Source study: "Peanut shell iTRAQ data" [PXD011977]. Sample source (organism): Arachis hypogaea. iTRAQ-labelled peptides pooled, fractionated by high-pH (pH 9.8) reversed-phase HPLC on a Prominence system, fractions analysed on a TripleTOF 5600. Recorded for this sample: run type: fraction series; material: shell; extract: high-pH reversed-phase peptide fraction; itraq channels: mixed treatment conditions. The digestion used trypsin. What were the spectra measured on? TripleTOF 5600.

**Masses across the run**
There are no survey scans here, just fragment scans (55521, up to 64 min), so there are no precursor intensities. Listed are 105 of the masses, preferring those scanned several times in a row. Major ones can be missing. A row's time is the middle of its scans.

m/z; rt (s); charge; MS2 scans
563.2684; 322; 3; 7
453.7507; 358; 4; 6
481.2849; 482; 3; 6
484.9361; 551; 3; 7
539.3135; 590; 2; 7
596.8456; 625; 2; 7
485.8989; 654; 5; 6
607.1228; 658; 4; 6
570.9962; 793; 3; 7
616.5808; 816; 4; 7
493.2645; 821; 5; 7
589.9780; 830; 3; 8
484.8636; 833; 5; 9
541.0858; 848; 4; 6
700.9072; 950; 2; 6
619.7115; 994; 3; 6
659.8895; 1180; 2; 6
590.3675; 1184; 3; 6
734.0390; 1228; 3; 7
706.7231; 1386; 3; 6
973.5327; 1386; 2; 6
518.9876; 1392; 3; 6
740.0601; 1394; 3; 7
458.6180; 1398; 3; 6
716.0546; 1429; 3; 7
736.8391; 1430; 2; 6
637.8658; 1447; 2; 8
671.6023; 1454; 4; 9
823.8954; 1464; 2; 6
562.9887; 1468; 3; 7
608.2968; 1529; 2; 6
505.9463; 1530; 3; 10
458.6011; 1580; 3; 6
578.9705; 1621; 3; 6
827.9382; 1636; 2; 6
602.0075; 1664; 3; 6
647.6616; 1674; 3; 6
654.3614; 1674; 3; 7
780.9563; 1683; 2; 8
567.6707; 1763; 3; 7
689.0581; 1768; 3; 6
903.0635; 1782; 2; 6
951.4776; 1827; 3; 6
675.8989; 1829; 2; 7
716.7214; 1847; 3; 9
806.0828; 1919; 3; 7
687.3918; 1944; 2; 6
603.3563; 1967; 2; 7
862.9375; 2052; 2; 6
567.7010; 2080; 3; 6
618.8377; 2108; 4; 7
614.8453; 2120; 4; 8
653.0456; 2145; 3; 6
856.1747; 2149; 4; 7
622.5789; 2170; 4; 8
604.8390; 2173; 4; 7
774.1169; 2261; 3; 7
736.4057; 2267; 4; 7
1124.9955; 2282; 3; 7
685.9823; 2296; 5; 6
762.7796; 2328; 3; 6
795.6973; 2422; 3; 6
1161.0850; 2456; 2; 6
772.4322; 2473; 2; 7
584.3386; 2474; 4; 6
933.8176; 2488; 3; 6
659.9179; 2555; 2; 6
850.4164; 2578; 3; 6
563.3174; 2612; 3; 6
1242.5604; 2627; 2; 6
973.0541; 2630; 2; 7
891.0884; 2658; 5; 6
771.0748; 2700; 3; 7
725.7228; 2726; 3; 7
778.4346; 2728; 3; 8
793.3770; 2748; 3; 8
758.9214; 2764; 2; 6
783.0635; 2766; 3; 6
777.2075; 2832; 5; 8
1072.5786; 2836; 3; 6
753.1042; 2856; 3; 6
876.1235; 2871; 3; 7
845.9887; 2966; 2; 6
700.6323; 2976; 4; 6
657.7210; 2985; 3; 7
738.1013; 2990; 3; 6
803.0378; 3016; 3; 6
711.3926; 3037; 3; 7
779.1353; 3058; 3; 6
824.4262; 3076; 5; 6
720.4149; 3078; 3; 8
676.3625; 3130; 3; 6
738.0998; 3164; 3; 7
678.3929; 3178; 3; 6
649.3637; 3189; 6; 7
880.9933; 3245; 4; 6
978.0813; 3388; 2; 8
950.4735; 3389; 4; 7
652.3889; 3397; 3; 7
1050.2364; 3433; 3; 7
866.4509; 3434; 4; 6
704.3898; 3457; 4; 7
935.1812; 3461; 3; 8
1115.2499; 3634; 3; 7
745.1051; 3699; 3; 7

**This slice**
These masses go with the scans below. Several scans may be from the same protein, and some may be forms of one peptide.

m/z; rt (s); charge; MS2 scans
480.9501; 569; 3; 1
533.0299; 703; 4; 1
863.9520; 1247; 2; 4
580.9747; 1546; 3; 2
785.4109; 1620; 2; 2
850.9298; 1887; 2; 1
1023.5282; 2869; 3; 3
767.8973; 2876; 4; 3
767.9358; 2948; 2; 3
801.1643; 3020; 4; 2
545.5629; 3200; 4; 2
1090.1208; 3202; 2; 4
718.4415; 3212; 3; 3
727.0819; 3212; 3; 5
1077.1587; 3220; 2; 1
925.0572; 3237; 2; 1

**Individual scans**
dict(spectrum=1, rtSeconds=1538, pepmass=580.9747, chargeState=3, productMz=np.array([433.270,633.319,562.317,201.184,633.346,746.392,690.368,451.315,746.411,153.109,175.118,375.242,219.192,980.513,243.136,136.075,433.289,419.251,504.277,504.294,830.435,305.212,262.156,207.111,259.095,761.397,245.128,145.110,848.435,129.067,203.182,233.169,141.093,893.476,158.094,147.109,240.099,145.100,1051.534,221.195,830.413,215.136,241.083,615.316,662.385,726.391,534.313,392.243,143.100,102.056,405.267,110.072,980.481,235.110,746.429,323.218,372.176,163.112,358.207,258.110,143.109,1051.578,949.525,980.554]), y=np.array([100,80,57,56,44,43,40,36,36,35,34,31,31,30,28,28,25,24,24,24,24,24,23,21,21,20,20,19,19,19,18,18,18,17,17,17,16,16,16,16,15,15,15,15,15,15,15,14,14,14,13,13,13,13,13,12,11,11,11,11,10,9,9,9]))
Peak annotations: 175.118 is y_1, 262.156 is y_2, 375.242 is y_3, 504.277 is y_4, 633.319 is y_5, 746.411 is y_6, 893.476 is y_7, 980.513 is y_8, 1051.534 is y_9, 433.270 is b_1, 562.317 is b_2, 690.368 is b_3, 761.397 is b_4, 848.435 is b_5, 158.094 is y_1-NH3, 245.128 is y_2-NH3, 358.207 is y_3-NH3, 615.316 is y_5-H2O, 830.435 is b_5-H2O, 534.313 is a_2, 662.385 is a_3, 240.099 is int. EQ-H2O, 258.110 is int. EQ, 372.176 is int. IEE, 102.056 is imm E, 305.212 is whole tag
Interpretation: (+304.21)-QEQASFIEEISR
Assignment confidence: secure, 99%
Source protein: EndoU domain-containing protein (Ahy_A01g003060, A0A445ESH5)

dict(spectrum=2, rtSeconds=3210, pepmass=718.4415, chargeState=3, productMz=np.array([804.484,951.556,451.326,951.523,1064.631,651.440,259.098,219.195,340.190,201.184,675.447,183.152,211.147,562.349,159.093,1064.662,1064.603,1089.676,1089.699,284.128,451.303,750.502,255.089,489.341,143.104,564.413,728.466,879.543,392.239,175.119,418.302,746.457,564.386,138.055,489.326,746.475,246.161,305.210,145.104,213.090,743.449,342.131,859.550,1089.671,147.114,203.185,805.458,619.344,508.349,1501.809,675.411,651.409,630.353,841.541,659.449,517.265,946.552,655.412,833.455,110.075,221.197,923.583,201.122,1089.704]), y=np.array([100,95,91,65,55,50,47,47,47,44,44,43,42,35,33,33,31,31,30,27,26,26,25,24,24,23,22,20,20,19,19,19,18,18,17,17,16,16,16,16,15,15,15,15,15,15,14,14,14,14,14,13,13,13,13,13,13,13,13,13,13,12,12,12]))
Peak annotations: 451.326 is y_1, 564.413 is y_2, 651.440 is y_3, 750.502 is y_4, 879.543 is y_5, 1089.676 is y_7, 675.411 is y_9²⁺, 392.239 is b_1, 562.349 is b_3, 675.447 is b_4, 804.484 is b_5, 951.556 is b_6, 1064.631 is b_7, 305.210 is whole tag
Interpretation: (+304.21)-SLGIEFIPLEVSLK(+304.21)
Assignment confidence: uncertain, 50%
Runners-up: (+304.21)-SLGLEFIPLEVSLK(+304.21) [uncertain, 50%]
Mass alone cannot separate the I and L versions.
Source protein: NAD-dependent epimerase/dehydratase domain-containing protein (Ahy_B03g065406, A0A445A1J4)

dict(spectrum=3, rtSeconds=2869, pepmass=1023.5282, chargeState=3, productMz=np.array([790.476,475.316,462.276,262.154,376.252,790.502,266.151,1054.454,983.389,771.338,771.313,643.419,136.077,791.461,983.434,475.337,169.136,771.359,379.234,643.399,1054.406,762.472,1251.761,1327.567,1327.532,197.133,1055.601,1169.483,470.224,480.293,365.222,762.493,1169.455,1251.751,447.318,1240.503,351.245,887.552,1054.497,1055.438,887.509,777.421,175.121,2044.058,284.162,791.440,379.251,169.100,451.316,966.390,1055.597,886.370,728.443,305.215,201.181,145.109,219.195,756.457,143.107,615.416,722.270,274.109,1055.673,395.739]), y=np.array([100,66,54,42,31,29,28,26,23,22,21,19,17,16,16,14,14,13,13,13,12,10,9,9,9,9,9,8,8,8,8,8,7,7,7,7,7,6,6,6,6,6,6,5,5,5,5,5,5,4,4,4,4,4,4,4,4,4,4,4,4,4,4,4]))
Peak annotations: 175.121 is y_1, 262.154 is y_2, 771.338 is y_7, 886.370 is y_8, 983.389 is y_9, 1054.454 is y_10, 1169.483 is y_11, 1240.503 is y_12, 1327.532 is y_13, 376.252 is b_1, 475.316 is b_2, 643.399 is b_4, 790.476 is b_5, 1055.601 is b_8, 966.390 is y_9-NH3, 1251.751 is b_10-H2O, 447.318 is a_2, 615.416 is a_4, 266.151 is int. PPA, 284.162 is int. PVS, 379.234 is int. PPAL, 470.224 is int. PVSAD, 136.077 is imm Y, 305.215 is whole tag
Interpretation: (+304.21)-AVPAFPPALTYLPVSADAPDGSSYDSR
Assignment confidence: secure, 99%
Source protein: K Homology domain-containing protein (Ahy_A04g017621, A0A445DBM0)

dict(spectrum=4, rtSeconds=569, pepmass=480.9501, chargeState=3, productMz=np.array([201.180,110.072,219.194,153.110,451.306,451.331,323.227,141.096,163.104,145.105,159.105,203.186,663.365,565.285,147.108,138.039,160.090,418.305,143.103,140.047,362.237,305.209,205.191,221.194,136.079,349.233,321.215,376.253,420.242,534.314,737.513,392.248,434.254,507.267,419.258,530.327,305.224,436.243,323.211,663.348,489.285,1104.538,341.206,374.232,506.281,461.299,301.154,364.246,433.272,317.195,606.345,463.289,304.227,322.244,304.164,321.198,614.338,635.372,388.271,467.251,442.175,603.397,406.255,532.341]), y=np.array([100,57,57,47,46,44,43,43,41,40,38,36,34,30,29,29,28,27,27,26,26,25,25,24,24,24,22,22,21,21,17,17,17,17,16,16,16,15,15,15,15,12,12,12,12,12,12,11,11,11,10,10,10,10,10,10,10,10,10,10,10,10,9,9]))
Peak annotations: 376.253 is b_1, 433.272 is b_2, 534.314 is b_3, 635.372 is b_4
Interpretation: (+304.21)-AGTTPSNGK(+304.21)
Assignment confidence: probable, 90%
Source protein: K Homology domain-containing protein (Ahy_A04g017621, A0A445DBM0)

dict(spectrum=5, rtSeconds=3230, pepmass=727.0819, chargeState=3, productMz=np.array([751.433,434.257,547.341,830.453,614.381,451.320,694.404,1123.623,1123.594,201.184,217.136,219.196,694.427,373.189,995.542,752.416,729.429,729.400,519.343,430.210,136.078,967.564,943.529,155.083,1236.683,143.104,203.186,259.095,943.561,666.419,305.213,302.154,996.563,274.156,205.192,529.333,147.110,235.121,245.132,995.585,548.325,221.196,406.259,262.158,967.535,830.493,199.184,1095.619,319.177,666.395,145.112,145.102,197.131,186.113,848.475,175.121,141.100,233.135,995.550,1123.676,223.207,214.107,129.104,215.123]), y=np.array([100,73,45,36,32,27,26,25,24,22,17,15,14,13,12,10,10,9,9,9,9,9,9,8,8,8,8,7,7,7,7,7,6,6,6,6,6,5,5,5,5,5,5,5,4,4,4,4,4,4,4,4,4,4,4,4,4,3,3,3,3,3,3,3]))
Peak annotations: 451.320 is y_1, 614.381 is y_2, 729.400 is y_3, 830.453 is y_4, 943.529 is y_5, 434.257 is b_1, 547.341 is b_2, 694.404 is b_3, 751.433 is b_4, 848.475 is b_5, 995.550 is b_6, 1123.623 is b_7, 1236.683 is b_8, 529.333 is b_2-H2O, 406.259 is a_1, 519.343 is a_2, 666.419 is a_3, 1095.619 is a_7, 155.083 is int. GP, 373.189 is int. PFQ, 430.210 is int. GPFQ, 136.078 is imm Y, 305.213 is whole tag
Interpretation: (+304.21)-EIFGPFQIITDYK(+304.21)
Assignment confidence: secure, 99%
Source protein: Aldehyde dehydrogenase domain-containing protein (Ahy_B01g056972, A0A445B037)

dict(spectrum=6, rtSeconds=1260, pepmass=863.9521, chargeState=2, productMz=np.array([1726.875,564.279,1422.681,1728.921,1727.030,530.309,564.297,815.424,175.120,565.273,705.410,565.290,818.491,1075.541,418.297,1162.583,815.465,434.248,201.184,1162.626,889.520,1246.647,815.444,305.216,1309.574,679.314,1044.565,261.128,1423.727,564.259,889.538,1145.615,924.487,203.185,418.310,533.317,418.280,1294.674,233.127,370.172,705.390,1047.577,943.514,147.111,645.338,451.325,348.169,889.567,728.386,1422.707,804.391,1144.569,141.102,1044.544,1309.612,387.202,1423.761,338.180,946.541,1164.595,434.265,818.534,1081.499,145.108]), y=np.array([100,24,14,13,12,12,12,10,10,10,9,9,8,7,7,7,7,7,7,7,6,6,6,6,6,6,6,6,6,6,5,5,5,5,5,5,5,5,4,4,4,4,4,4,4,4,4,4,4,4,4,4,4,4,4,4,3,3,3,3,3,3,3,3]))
Peak annotations: 175.120 is y_1, 387.202 is y_3, 1081.499 is y_9, 434.248 is b_1, 533.317 is b_2, 924.487 is b_5, 1144.569 is b_7, 370.172 is y_3-NH3, 1726.875 is precursor
Interpretation: (+304.21)-EVIYDYGPVPN(+0.98)R
Assignment confidence: favoured, 65%
Runners-up: another sequence or form [outside chance, 35%]
Source protein: Aldehyde dehydrogenase domain-containing protein (Ahy_B01g056972, A0A445B037), if the peptide is right

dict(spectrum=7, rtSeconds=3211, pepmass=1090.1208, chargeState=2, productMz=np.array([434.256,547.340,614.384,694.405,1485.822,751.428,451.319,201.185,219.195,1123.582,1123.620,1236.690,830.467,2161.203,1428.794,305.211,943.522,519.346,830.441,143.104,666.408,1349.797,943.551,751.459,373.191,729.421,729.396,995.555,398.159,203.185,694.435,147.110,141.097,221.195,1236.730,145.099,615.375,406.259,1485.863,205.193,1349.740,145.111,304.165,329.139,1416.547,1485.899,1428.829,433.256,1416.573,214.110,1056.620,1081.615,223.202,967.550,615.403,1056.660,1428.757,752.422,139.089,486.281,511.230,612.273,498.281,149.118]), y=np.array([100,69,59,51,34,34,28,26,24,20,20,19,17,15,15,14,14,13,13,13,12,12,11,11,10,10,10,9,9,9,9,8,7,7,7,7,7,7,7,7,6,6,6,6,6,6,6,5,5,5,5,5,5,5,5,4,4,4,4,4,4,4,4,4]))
Same neutral mass as scan 5, at another charge and at about the same time. Recurring here: scan 5's b_6, b_7, b_8, y_1, y_2, y_3, y_4 and y_5.
Peak annotations: 451.319 is y_1, 614.384 is y_2, 729.396 is y_3, 830.467 is y_4, 943.551 is y_5, 1056.620 is y_6, 1428.794 is y_9, 1485.822 is y_10, 434.256 is b_1, 547.340 is b_2, 694.405 is b_3, 751.428 is b_4, 995.555 is b_6, 1123.620 is b_7, 1236.690 is b_8, 1349.797 is b_9, 406.259 is a_1, 519.346 is a_2, 666.408 is a_3, 967.550 is a_6, 1081.615 is precursor-NH3²⁺, 305.211 is whole tag
Interpretation: (+304.21)-EIFGPFQIITDYK(+304.21)
Assignment confidence: secure, 99%
Source protein: Aldehyde dehydrogenase domain-containing protein (Ahy_B01g056972, A0A445B037)

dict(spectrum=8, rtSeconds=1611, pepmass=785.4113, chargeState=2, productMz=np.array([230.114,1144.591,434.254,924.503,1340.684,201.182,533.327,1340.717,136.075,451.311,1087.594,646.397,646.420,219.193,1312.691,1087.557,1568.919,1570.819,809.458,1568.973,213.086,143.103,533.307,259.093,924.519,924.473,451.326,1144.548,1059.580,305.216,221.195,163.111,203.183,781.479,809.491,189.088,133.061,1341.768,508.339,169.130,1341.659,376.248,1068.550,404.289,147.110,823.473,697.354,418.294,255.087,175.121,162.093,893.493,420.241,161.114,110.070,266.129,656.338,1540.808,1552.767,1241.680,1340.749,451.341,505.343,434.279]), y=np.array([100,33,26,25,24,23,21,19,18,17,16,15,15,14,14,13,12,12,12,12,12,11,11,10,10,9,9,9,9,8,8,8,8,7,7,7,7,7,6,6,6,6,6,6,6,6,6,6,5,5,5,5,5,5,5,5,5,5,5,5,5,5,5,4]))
Peak annotations: 133.061 is y_1, 230.114 is y_2, 434.254 is b_1, 533.327 is b_2, 646.397 is b_3, 809.458 is b_4, 924.503 is b_5, 1087.557 is b_6, 1144.591 is b_7, 1340.717 is b_9, 213.086 is y_2-NH3, 781.479 is a_4, 136.075 is imm Y
Interpretation: (+304.21)-EVIYDYGPVPN
Assignment confidence: secure, 99%
Source protein: Aldehyde dehydrogenase domain-containing protein (Ahy_B01g056972, A0A445B037)

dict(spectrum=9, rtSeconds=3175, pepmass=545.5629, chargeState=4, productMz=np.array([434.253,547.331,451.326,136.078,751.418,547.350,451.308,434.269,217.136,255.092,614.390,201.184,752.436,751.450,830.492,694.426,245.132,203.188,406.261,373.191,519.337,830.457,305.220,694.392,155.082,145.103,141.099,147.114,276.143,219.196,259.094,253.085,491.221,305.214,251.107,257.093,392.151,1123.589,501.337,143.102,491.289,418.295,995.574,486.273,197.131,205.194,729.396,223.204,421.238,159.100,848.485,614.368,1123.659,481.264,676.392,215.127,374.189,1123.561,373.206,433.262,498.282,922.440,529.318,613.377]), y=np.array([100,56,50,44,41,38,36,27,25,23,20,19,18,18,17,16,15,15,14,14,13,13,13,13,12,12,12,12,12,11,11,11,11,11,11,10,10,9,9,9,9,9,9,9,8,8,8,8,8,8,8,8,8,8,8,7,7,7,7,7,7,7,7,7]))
Same neutral mass as scan 5, in a different charge state. Shared peaks include that scan's b_1, b_2, b_4, b_5, y_1, y_2, y_3 and y_4.
Peak annotations: 451.326 is y_1, 614.390 is y_2, 729.396 is y_3, 830.457 is y_4, 434.253 is b_1, 547.331 is b_2, 751.418 is b_4, 848.485 is b_5, 1123.589 is b_7, 676.392 is b_3-H2O, 406.261 is a_1, 519.337 is a_2, 136.078 is imm Y, 305.214 is whole tag
Interpretation: (+304.21)-EIFGPFQIITDYK(+304.21)
Assignment confidence: secure, 99%
Source protein: Aldehyde dehydrogenase domain-containing protein (Ahy_B01g056972, A0A445B037)

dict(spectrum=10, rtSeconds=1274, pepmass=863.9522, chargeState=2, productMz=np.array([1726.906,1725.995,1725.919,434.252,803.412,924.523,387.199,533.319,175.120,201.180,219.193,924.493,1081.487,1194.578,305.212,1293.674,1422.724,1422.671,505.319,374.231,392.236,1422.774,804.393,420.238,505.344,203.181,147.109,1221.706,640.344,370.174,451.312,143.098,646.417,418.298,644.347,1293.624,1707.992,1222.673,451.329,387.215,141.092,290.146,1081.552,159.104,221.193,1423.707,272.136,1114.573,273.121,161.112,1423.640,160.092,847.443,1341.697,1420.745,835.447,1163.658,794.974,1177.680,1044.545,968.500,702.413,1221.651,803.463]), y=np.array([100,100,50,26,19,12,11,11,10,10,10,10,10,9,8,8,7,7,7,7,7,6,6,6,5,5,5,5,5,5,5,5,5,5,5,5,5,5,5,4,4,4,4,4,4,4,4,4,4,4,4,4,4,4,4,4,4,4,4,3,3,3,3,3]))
Against scan 8, the neutral mass is about 157.08 Da heavier. Shared peaks include that scan's b_1, b_2 and b_5. Shifted by that mass: that scan's y_1 to 290.146 (y_2 here), y_2 to 387.199 (y_3 here).
Peak annotations: 175.120 is y_1, 290.146 is y_2, 387.199 is y_3, 640.344 is y_6, 803.412 is y_7, 1081.487 is y_9, 1194.578 is y_10, 1293.624 is y_11, 434.252 is b_1, 533.319 is b_2, 646.417 is b_3, 924.493 is b_5, 272.136 is y_2-H2O, 273.121 is y_2-NH3, 370.174 is y_3-NH3, 505.319 is a_2, 305.212 is whole tag
Interpretation: (+304.21)-EVIYDYGPVPN(+0.98)R
Assignment confidence: secure, 98%
Source protein: Aldehyde dehydrogenase domain-containing protein (Ahy_B01g056972, A0A445B037)

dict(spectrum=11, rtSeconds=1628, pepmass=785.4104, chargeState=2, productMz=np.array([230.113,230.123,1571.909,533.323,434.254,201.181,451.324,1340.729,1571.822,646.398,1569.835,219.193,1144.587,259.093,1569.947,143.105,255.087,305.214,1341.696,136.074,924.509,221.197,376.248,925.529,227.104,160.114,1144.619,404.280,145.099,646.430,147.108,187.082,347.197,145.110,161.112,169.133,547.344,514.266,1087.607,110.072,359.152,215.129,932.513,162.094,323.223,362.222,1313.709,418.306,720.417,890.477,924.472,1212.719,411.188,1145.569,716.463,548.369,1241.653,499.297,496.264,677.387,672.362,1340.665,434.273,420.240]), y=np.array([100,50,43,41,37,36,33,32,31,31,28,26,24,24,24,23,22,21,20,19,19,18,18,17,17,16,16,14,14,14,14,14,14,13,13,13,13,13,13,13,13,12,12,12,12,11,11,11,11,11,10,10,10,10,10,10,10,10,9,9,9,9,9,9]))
Same precursor as scan 8 and at about the same time. The peaks in common include scan 8's b_1, b_2, b_3, b_5, b_7, b_9 and y_2.
Peak annotations: 230.113 is y_2, 434.254 is b_1, 533.323 is b_2, 646.398 is b_3, 924.509 is b_5, 1144.587 is b_7, 1241.653 is b_8, 1340.729 is b_9, 136.074 is imm Y, 305.214 is whole tag
Interpretation: (+304.21)-EVIYDYGPVPN
Assignment confidence: secure, 99%
Source protein: Aldehyde dehydrogenase domain-containing protein (Ahy_B01g056972, A0A445B037)

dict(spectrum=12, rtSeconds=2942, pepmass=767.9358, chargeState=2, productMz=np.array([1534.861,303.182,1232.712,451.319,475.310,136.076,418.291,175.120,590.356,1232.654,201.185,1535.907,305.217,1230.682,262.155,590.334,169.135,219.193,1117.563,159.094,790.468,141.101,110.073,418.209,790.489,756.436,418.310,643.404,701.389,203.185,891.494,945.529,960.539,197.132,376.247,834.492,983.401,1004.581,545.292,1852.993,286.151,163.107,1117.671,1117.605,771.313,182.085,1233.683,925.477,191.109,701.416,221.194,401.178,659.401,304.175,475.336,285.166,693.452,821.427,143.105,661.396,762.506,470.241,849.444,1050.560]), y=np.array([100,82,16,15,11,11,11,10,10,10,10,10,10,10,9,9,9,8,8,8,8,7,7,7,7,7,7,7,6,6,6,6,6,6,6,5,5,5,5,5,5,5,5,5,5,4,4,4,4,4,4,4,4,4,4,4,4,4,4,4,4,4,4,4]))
Peak annotations: 175.120 is y_1, 303.182 is y_2, 418.209 is y_3, 701.389 is y_6, 945.529 is y_8, 1117.563 is y_10, 418.291 is b_1, 475.310 is b_2, 590.356 is b_3, 834.492 is b_5, 891.494 is b_6, 1004.581 is b_7, 1117.671 is b_8, 1232.712 is b_9, 285.166 is y_2-H2O, 286.151 is y_2-NH3, 401.178 is y_3-NH3, 1534.861 is precursor, 305.217 is whole tag
Interpretation: (+304.21)-LGDIMGILN(+0.98)QR
Assignment confidence: secure, 99%
Source protein: 50S ribosomal protein (Ahy_B01g051498, A0A445ALY3)

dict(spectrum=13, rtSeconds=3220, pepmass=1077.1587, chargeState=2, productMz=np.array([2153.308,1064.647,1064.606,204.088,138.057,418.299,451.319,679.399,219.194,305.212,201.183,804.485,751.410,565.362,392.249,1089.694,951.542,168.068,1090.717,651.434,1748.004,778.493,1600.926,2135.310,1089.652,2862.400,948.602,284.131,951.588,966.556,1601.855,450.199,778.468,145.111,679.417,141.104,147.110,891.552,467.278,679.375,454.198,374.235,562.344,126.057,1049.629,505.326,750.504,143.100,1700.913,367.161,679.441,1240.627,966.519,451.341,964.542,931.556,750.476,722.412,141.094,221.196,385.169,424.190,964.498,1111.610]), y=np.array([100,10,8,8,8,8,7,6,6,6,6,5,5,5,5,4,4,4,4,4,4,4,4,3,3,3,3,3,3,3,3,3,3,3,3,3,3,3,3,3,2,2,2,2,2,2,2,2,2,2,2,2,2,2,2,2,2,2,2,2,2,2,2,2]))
Peak annotations: 451.319 is y_1, 651.434 is y_3, 750.504 is y_4, 1089.694 is y_7, 392.249 is b_1, 505.326 is b_2, 562.344 is b_3, 804.485 is b_5, 951.542 is b_6, 1064.647 is b_7, 2153.308 is precursor, 305.212 is whole tag
Interpretation: (+304.21)-SLGIEFIPLEVSLK(+304.21)
Assignment confidence: uncertain, 45%
Runners-up: (+304.21)-SLGLEFIPLEVSLK(+304.21) [uncertain, 45%]
Mass alone cannot separate the I and L versions.
Source protein: NAD-dependent epimerase/dehydratase domain-containing protein (Ahy_B03g065406, A0A445A1J4)

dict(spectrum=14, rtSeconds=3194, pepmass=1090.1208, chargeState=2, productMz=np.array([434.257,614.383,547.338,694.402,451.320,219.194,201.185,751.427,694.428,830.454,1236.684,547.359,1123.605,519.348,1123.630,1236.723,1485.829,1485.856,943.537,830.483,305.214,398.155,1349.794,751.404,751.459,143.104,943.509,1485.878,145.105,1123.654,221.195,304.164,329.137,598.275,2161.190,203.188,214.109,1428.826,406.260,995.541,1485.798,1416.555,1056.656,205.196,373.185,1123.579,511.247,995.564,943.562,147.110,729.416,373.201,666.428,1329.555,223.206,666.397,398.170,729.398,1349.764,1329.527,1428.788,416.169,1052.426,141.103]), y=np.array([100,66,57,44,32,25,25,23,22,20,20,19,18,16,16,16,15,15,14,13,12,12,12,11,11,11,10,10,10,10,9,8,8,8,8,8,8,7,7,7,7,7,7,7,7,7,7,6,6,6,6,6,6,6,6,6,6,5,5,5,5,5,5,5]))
Same precursor as scan 7 and at about the same time. Shared peaks include that scan's b_7, b_8, y_1, y_2, y_4, y_5, y_9 and y_10.
Peak annotations: 451.320 is y_1, 614.383 is y_2, 729.416 is y_3, 830.454 is y_4, 943.537 is y_5, 1428.788 is y_9, 1485.829 is y_10, 434.257 is b_1, 547.338 is b_2, 694.402 is b_3, 751.427 is b_4, 995.541 is b_6, 1123.605 is b_7, 1236.684 is b_8, 1349.764 is b_9, 830.483 is b_5-H2O, 406.260 is a_1, 519.348 is a_2, 373.185 is int. PFQ, 305.214 is whole tag
Interpretation: (+304.21)-EIFGPFQIITDYK(+304.21)
Assignment confidence: secure, 99%
Source protein: Aldehyde dehydrogenase domain-containing protein (Ahy_B01g056972, A0A445B037)

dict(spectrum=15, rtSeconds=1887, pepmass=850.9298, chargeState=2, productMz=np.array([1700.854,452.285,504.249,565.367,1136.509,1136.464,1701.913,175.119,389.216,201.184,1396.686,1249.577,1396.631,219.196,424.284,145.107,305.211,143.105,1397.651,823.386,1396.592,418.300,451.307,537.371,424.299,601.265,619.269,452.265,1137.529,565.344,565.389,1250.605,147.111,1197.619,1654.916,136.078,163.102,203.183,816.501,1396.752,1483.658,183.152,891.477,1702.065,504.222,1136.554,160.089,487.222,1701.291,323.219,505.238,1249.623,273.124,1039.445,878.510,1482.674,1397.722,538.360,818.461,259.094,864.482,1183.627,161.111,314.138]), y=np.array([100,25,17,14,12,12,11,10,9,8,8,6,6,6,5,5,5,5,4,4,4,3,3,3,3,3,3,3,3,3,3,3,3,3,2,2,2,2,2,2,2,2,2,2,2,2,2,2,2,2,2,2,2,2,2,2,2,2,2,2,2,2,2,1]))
Peak annotations: 175.119 is y_1, 389.216 is y_3, 504.249 is y_4, 619.269 is y_5, 1039.445 is y_9, 1136.509 is y_10, 1249.577 is y_11, 452.285 is b_1, 565.367 is b_2, 878.510 is b_5, 1197.619 is b_8, 273.124 is y_2-NH3, 487.222 is y_4-NH3, 601.265 is y_5-H2O, 424.284 is a_1, 537.371 is a_2, 1700.854 is precursor, 314.138 is int. PSE
Interpretation: (+304.21)-FLPSEFGN(+0.98)DVDR
Assignment confidence: secure, 99%
Source protein: NmrA-like domain-containing protein (Ahy_A07g035517, A0A445CEB3)

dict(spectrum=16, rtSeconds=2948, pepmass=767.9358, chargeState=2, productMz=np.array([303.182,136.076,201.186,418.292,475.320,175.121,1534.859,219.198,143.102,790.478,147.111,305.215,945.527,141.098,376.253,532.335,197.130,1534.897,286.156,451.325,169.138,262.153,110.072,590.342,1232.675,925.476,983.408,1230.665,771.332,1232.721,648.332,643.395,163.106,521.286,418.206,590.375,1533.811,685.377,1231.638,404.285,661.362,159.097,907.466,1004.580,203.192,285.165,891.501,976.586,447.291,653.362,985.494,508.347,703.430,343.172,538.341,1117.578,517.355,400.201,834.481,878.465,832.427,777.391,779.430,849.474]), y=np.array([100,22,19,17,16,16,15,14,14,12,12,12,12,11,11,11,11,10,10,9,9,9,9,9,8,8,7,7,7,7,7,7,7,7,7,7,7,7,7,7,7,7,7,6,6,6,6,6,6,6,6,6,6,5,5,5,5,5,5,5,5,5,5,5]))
Same precursor as scan 12 and at about the same time. The peaks in common include that scan's b_5, b_6, b_7, y_1, y_2, y_3, y_8 and y_10.
Peak annotations: 175.121 is y_1, 303.182 is y_2, 418.206 is y_3, 832.427 is y_7, 945.527 is y_8, 1117.578 is y_10, 418.292 is b_1, 475.320 is b_2, 590.342 is b_3, 703.430 is b_4, 834.481 is b_5, 891.501 is b_6, 1004.580 is b_7, 1232.675 is b_9, 286.156 is y_2-NH3, 976.586 is a_7, 1534.859 is precursor, 305.215 is whole tag
Interpretation: (+304.21)-LGDIMGILN(+0.98)QR
Assignment confidence: secure, 99%
Source protein: 50S ribosomal protein (Ahy_B01g051498, A0A445ALY3)

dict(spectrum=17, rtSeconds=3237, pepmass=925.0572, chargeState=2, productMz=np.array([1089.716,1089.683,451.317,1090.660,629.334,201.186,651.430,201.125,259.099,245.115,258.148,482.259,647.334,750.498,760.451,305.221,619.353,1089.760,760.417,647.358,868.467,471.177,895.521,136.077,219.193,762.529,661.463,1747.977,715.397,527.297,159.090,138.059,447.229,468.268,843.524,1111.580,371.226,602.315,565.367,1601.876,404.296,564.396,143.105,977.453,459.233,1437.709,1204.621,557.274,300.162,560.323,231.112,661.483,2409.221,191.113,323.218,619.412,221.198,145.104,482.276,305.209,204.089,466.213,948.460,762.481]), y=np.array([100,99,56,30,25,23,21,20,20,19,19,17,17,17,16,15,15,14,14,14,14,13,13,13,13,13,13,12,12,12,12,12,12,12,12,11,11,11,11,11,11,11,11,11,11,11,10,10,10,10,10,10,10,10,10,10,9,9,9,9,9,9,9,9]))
Peak annotations: 451.317 is y_1, 564.396 is y_2, 651.430 is y_3, 750.498 is y_4, 1089.683 is y_7, 201.125 is b_2, 258.148 is b_3, 371.226 is b_4, 647.334 is b_6, 760.417 is b_7, 482.259 is b_5-H2O, 629.334 is b_6-H2O, 305.209 is whole tag
Interpretation: SLGLEFIPLEVSLK(+304.21)
Assignment confidence: probable, 95%
Source protein: NAD-dependent epimerase/dehydratase domain-containing protein (Ahy_B03g065406, A0A445A1J4)

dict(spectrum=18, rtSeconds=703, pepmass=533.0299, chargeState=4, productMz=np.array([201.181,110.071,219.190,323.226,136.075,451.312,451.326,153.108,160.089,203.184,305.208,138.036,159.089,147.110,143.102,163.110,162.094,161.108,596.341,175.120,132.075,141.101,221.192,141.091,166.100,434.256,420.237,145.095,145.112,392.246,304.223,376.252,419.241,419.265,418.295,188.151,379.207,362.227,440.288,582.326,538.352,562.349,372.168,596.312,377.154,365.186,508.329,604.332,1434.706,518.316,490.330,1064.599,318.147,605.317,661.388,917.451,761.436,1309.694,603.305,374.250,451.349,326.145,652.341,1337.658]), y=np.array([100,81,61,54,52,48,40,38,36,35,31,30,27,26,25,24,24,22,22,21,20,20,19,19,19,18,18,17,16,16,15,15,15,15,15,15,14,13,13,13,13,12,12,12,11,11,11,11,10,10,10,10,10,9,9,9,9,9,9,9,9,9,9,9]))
Peak annotations: 175.120 is y_1, 379.207 is y_3, 603.305 is y_5, 1337.658 is y_12, 1434.706 is y_13, 392.246 is b_1, 596.341 is b_3, 652.341 is b_16³⁺, 110.071 is imm H
Interpretation: (+304.21)-SFGVPGNHLGQQSHGFR
Assignment confidence: probable, 90%
Source protein: Aldehyde dehydrogenase domain-containing protein (Ahy_B01g056972, A0A445B037)

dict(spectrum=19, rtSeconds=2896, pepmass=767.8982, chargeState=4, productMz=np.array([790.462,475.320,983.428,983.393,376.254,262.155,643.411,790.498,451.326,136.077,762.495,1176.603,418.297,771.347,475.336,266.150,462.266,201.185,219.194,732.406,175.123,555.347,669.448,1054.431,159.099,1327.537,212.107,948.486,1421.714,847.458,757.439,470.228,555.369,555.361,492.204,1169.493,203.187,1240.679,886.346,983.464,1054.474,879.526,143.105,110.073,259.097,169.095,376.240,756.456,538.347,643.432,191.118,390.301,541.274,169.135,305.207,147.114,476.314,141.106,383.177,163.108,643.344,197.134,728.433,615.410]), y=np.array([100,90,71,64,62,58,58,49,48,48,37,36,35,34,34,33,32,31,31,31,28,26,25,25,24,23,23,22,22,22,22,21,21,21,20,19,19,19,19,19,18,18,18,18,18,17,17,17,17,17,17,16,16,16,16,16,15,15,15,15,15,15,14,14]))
Same neutral mass as scan 3, in a different charge state and at about the same time. Shared peaks include scan 3's b_2, b_4, b_5, y_2, y_9, y_10, y_11 and y_13.
Peak annotations: 262.155 is y_2, 886.346 is y_8, 983.393 is y_9, 492.204 is y_9²⁺, 1054.431 is y_10, 1169.493 is y_11, 1327.537 is y_13, 376.254 is b_1, 475.320 is b_2, 643.411 is b_4, 790.462 is b_5, 615.410 is a_4, 266.150 is int. PPA, 643.344 is int. PPALTY, 136.077 is imm Y
Interpretation: (+304.21)-AVPAFPPALTYLPVSADAPDGSSYDSR
Assignment confidence: probable, 90%
Source protein: K Homology domain-containing protein (Ahy_A04g017621, A0A445DBM0)

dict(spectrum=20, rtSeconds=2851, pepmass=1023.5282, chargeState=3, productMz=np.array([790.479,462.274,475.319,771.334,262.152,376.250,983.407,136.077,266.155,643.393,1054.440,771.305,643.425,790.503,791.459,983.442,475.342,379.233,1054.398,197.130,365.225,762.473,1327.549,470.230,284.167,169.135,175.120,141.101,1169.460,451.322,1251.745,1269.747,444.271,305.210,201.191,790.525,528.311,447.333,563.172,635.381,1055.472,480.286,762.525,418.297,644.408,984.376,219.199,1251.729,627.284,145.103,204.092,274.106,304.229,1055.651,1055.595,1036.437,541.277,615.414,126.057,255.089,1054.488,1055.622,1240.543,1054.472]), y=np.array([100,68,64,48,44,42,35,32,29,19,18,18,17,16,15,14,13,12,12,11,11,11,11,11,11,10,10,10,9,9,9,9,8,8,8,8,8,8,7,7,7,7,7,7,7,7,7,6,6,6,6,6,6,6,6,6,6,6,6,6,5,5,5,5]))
The same precursor as scan 3 and at about the same time. Recurring here: that scan's b_8, y_1, y_2, y_7, y_9, y_10, y_11 and y_13.
Peak annotations: 175.120 is y_1, 262.152 is y_2, 627.284 is y_5, 771.334 is y_7, 983.407 is y_9, 1054.440 is y_10, 1169.460 is y_11, 1327.549 is y_13, 376.250 is b_1, 475.319 is b_2, 790.479 is b_5, 1055.622 is b_8, 1269.747 is b_10, 1036.437 is y_10-H2O, 1251.745 is b_10-H2O, 169.135 is int. VP-CO, 197.130 is int. VP, 274.106 is int. SAD, 379.233 is int. PPAL, 480.286 is int. PPALT, 136.077 is imm Y
Interpretation: (+304.21)-AVPAFPPALTYLPVSADAPDGSSYDSR
Assignment confidence: secure, 99%
Source protein: K Homology domain-containing protein (Ahy_A04g017621, A0A445DBM0)

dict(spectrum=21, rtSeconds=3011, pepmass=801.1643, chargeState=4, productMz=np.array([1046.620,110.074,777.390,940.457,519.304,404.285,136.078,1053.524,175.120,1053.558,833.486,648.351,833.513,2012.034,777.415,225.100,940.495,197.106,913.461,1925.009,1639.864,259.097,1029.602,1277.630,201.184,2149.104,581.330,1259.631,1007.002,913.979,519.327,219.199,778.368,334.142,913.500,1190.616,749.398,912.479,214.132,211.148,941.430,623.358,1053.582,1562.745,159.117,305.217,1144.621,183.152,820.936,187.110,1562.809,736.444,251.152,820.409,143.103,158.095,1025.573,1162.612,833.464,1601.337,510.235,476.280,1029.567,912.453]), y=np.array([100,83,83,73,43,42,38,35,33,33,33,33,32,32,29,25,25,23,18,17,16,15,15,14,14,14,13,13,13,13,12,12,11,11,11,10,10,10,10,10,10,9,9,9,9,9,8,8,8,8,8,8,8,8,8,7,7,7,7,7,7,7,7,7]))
Peak annotations: 175.120 is y_1, 476.280 is y_4, 623.358 is y_5, 736.444 is y_6, 833.486 is y_7, 1046.620 is y_9, 581.330 is y_10²⁺, 1639.864 is y_14, 913.461 is y_16²⁺, 1925.009 is y_17, 2012.034 is y_18, 2149.104 is y_19, 404.285 is b_1, 519.304 is b_2, 648.351 is b_3, 777.390 is b_4, 940.457 is b_5, 1053.524 is b_6, 1190.616 is b_7, 1277.630 is b_8, 1562.745 is b_11, 158.095 is y_1-NH3, 1029.567 is y_9-NH3, 1144.621 is y_10-NH3, 1259.631 is b_8-H2O, 749.398 is a_4, 1162.612 is a_7, 187.110 is int. SV, 214.132 is int. GR, 225.100 is int. HS, 251.152 is int. IH, 334.142 is int. ADF, 110.074 is imm H, 136.078 is imm Y
Interpretation: (+304.21)-VDEEYIHSVADFMVTN(+0.98)GRPLFTTVR
Assignment confidence: secure, 99%
Source protein: Benzyl alcohol O-benzoyltransferase (Ahy_A09g044343, A0A445BJY0)

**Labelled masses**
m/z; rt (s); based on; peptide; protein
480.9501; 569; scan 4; (+304.21)-AGTTPSNGK(+304.21); K Homology domain-containing protein (A0A445DBM0)
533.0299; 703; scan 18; (+304.21)-SFGVPGNHLGQQSHGFR; Aldehyde dehydrogenase domain-containing protein (A0A445B037)
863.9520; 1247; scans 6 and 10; (+304.21)-EVIYDYGPVPN(+0.98)R; Aldehyde dehydrogenase domain-containing protein (A0A445B037)
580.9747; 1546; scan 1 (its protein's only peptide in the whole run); (+304.21)-QEQASFIEEISR; EndoU domain-containing protein (A0A445ESH5) (rests on one peptide)
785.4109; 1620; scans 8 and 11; (+304.21)-EVIYDYGPVPN; Aldehyde dehydrogenase domain-containing protein (A0A445B037)
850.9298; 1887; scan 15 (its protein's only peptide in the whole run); (+304.21)-FLPSEFGN(+0.98)DVDR; NmrA-like domain-containing protein (A0A445CEB3) (rests on one peptide)
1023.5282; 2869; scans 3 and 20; (+304.21)-AVPAFPPALTYLPVSADAPDGSSYDSR; K Homology domain-containing protein (A0A445DBM0)
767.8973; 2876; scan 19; (+304.21)-AVPAFPPALTYLPVSADAPDGSSYDSR; K Homology domain-containing protein (A0A445DBM0)
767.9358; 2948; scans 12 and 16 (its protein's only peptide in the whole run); (+304.21)-LGDIMGILN(+0.98)QR; 50S ribosomal protein (A0A445ALY3) (rests on one peptide)
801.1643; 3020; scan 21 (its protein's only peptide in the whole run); (+304.21)-VDEEYIHSVADFMVTN(+0.98)GRPLFTTVR; Benzyl alcohol O-benzoyltransferase (A0A445BJY0) (rests on one peptide)
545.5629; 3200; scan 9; (+304.21)-EIFGPFQIITDYK(+304.21); Aldehyde dehydrogenase domain-containing protein (A0A445B037)
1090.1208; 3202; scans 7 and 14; (+304.21)-EIFGPFQIITDYK(+304.21); Aldehyde dehydrogenase domain-containing protein (A0A445B037)
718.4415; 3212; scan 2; (+304.21)-SLGIEFIPLEVSLK(+304.21) (I or L uncertain); NAD-dependent epimerase/dehydratase domain-containing protein (A0A445A1J4)
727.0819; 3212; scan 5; (+304.21)-EIFGPFQIITDYK(+304.21); Aldehyde dehydrogenase domain-containing protein (A0A445B037)
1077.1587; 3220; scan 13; (+304.21)-SLGIEFIPLEVSLK(+304.21) (I or L uncertain); NAD-dependent epimerase/dehydratase domain-containing protein (A0A445A1J4)
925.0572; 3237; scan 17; SLGLEFIPLEVSLK(+304.21); NAD-dependent epimerase/dehydratase domain-containing protein (A0A445A1J4)

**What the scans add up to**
- Scans 2, 13 and 17: 2 peptides of NAD-dependent epimerase/dehydratase domain-containing protein (Ahy_B03g065406, A0A445A1J4). These scans cover residues 298-311 of its 325 residues.
- Scans 3, 4, 19 and 20: 2 peptides of K Homology domain-containing protein (Ahy_A04g017621, A0A445DBM0). These scans cover residues 2-10 and 468-494 of its 615 residues.
- Scans 5, 7, 8, 9, 10, 11, 14 and 18: 4 peptides of Aldehyde dehydrogenase domain-containing protein (Ahy_B01g056972, A0A445B037). These scans cover residues 175-191, 437-449 and 534-545 of its 552 residues. Scan 6 may belong here too.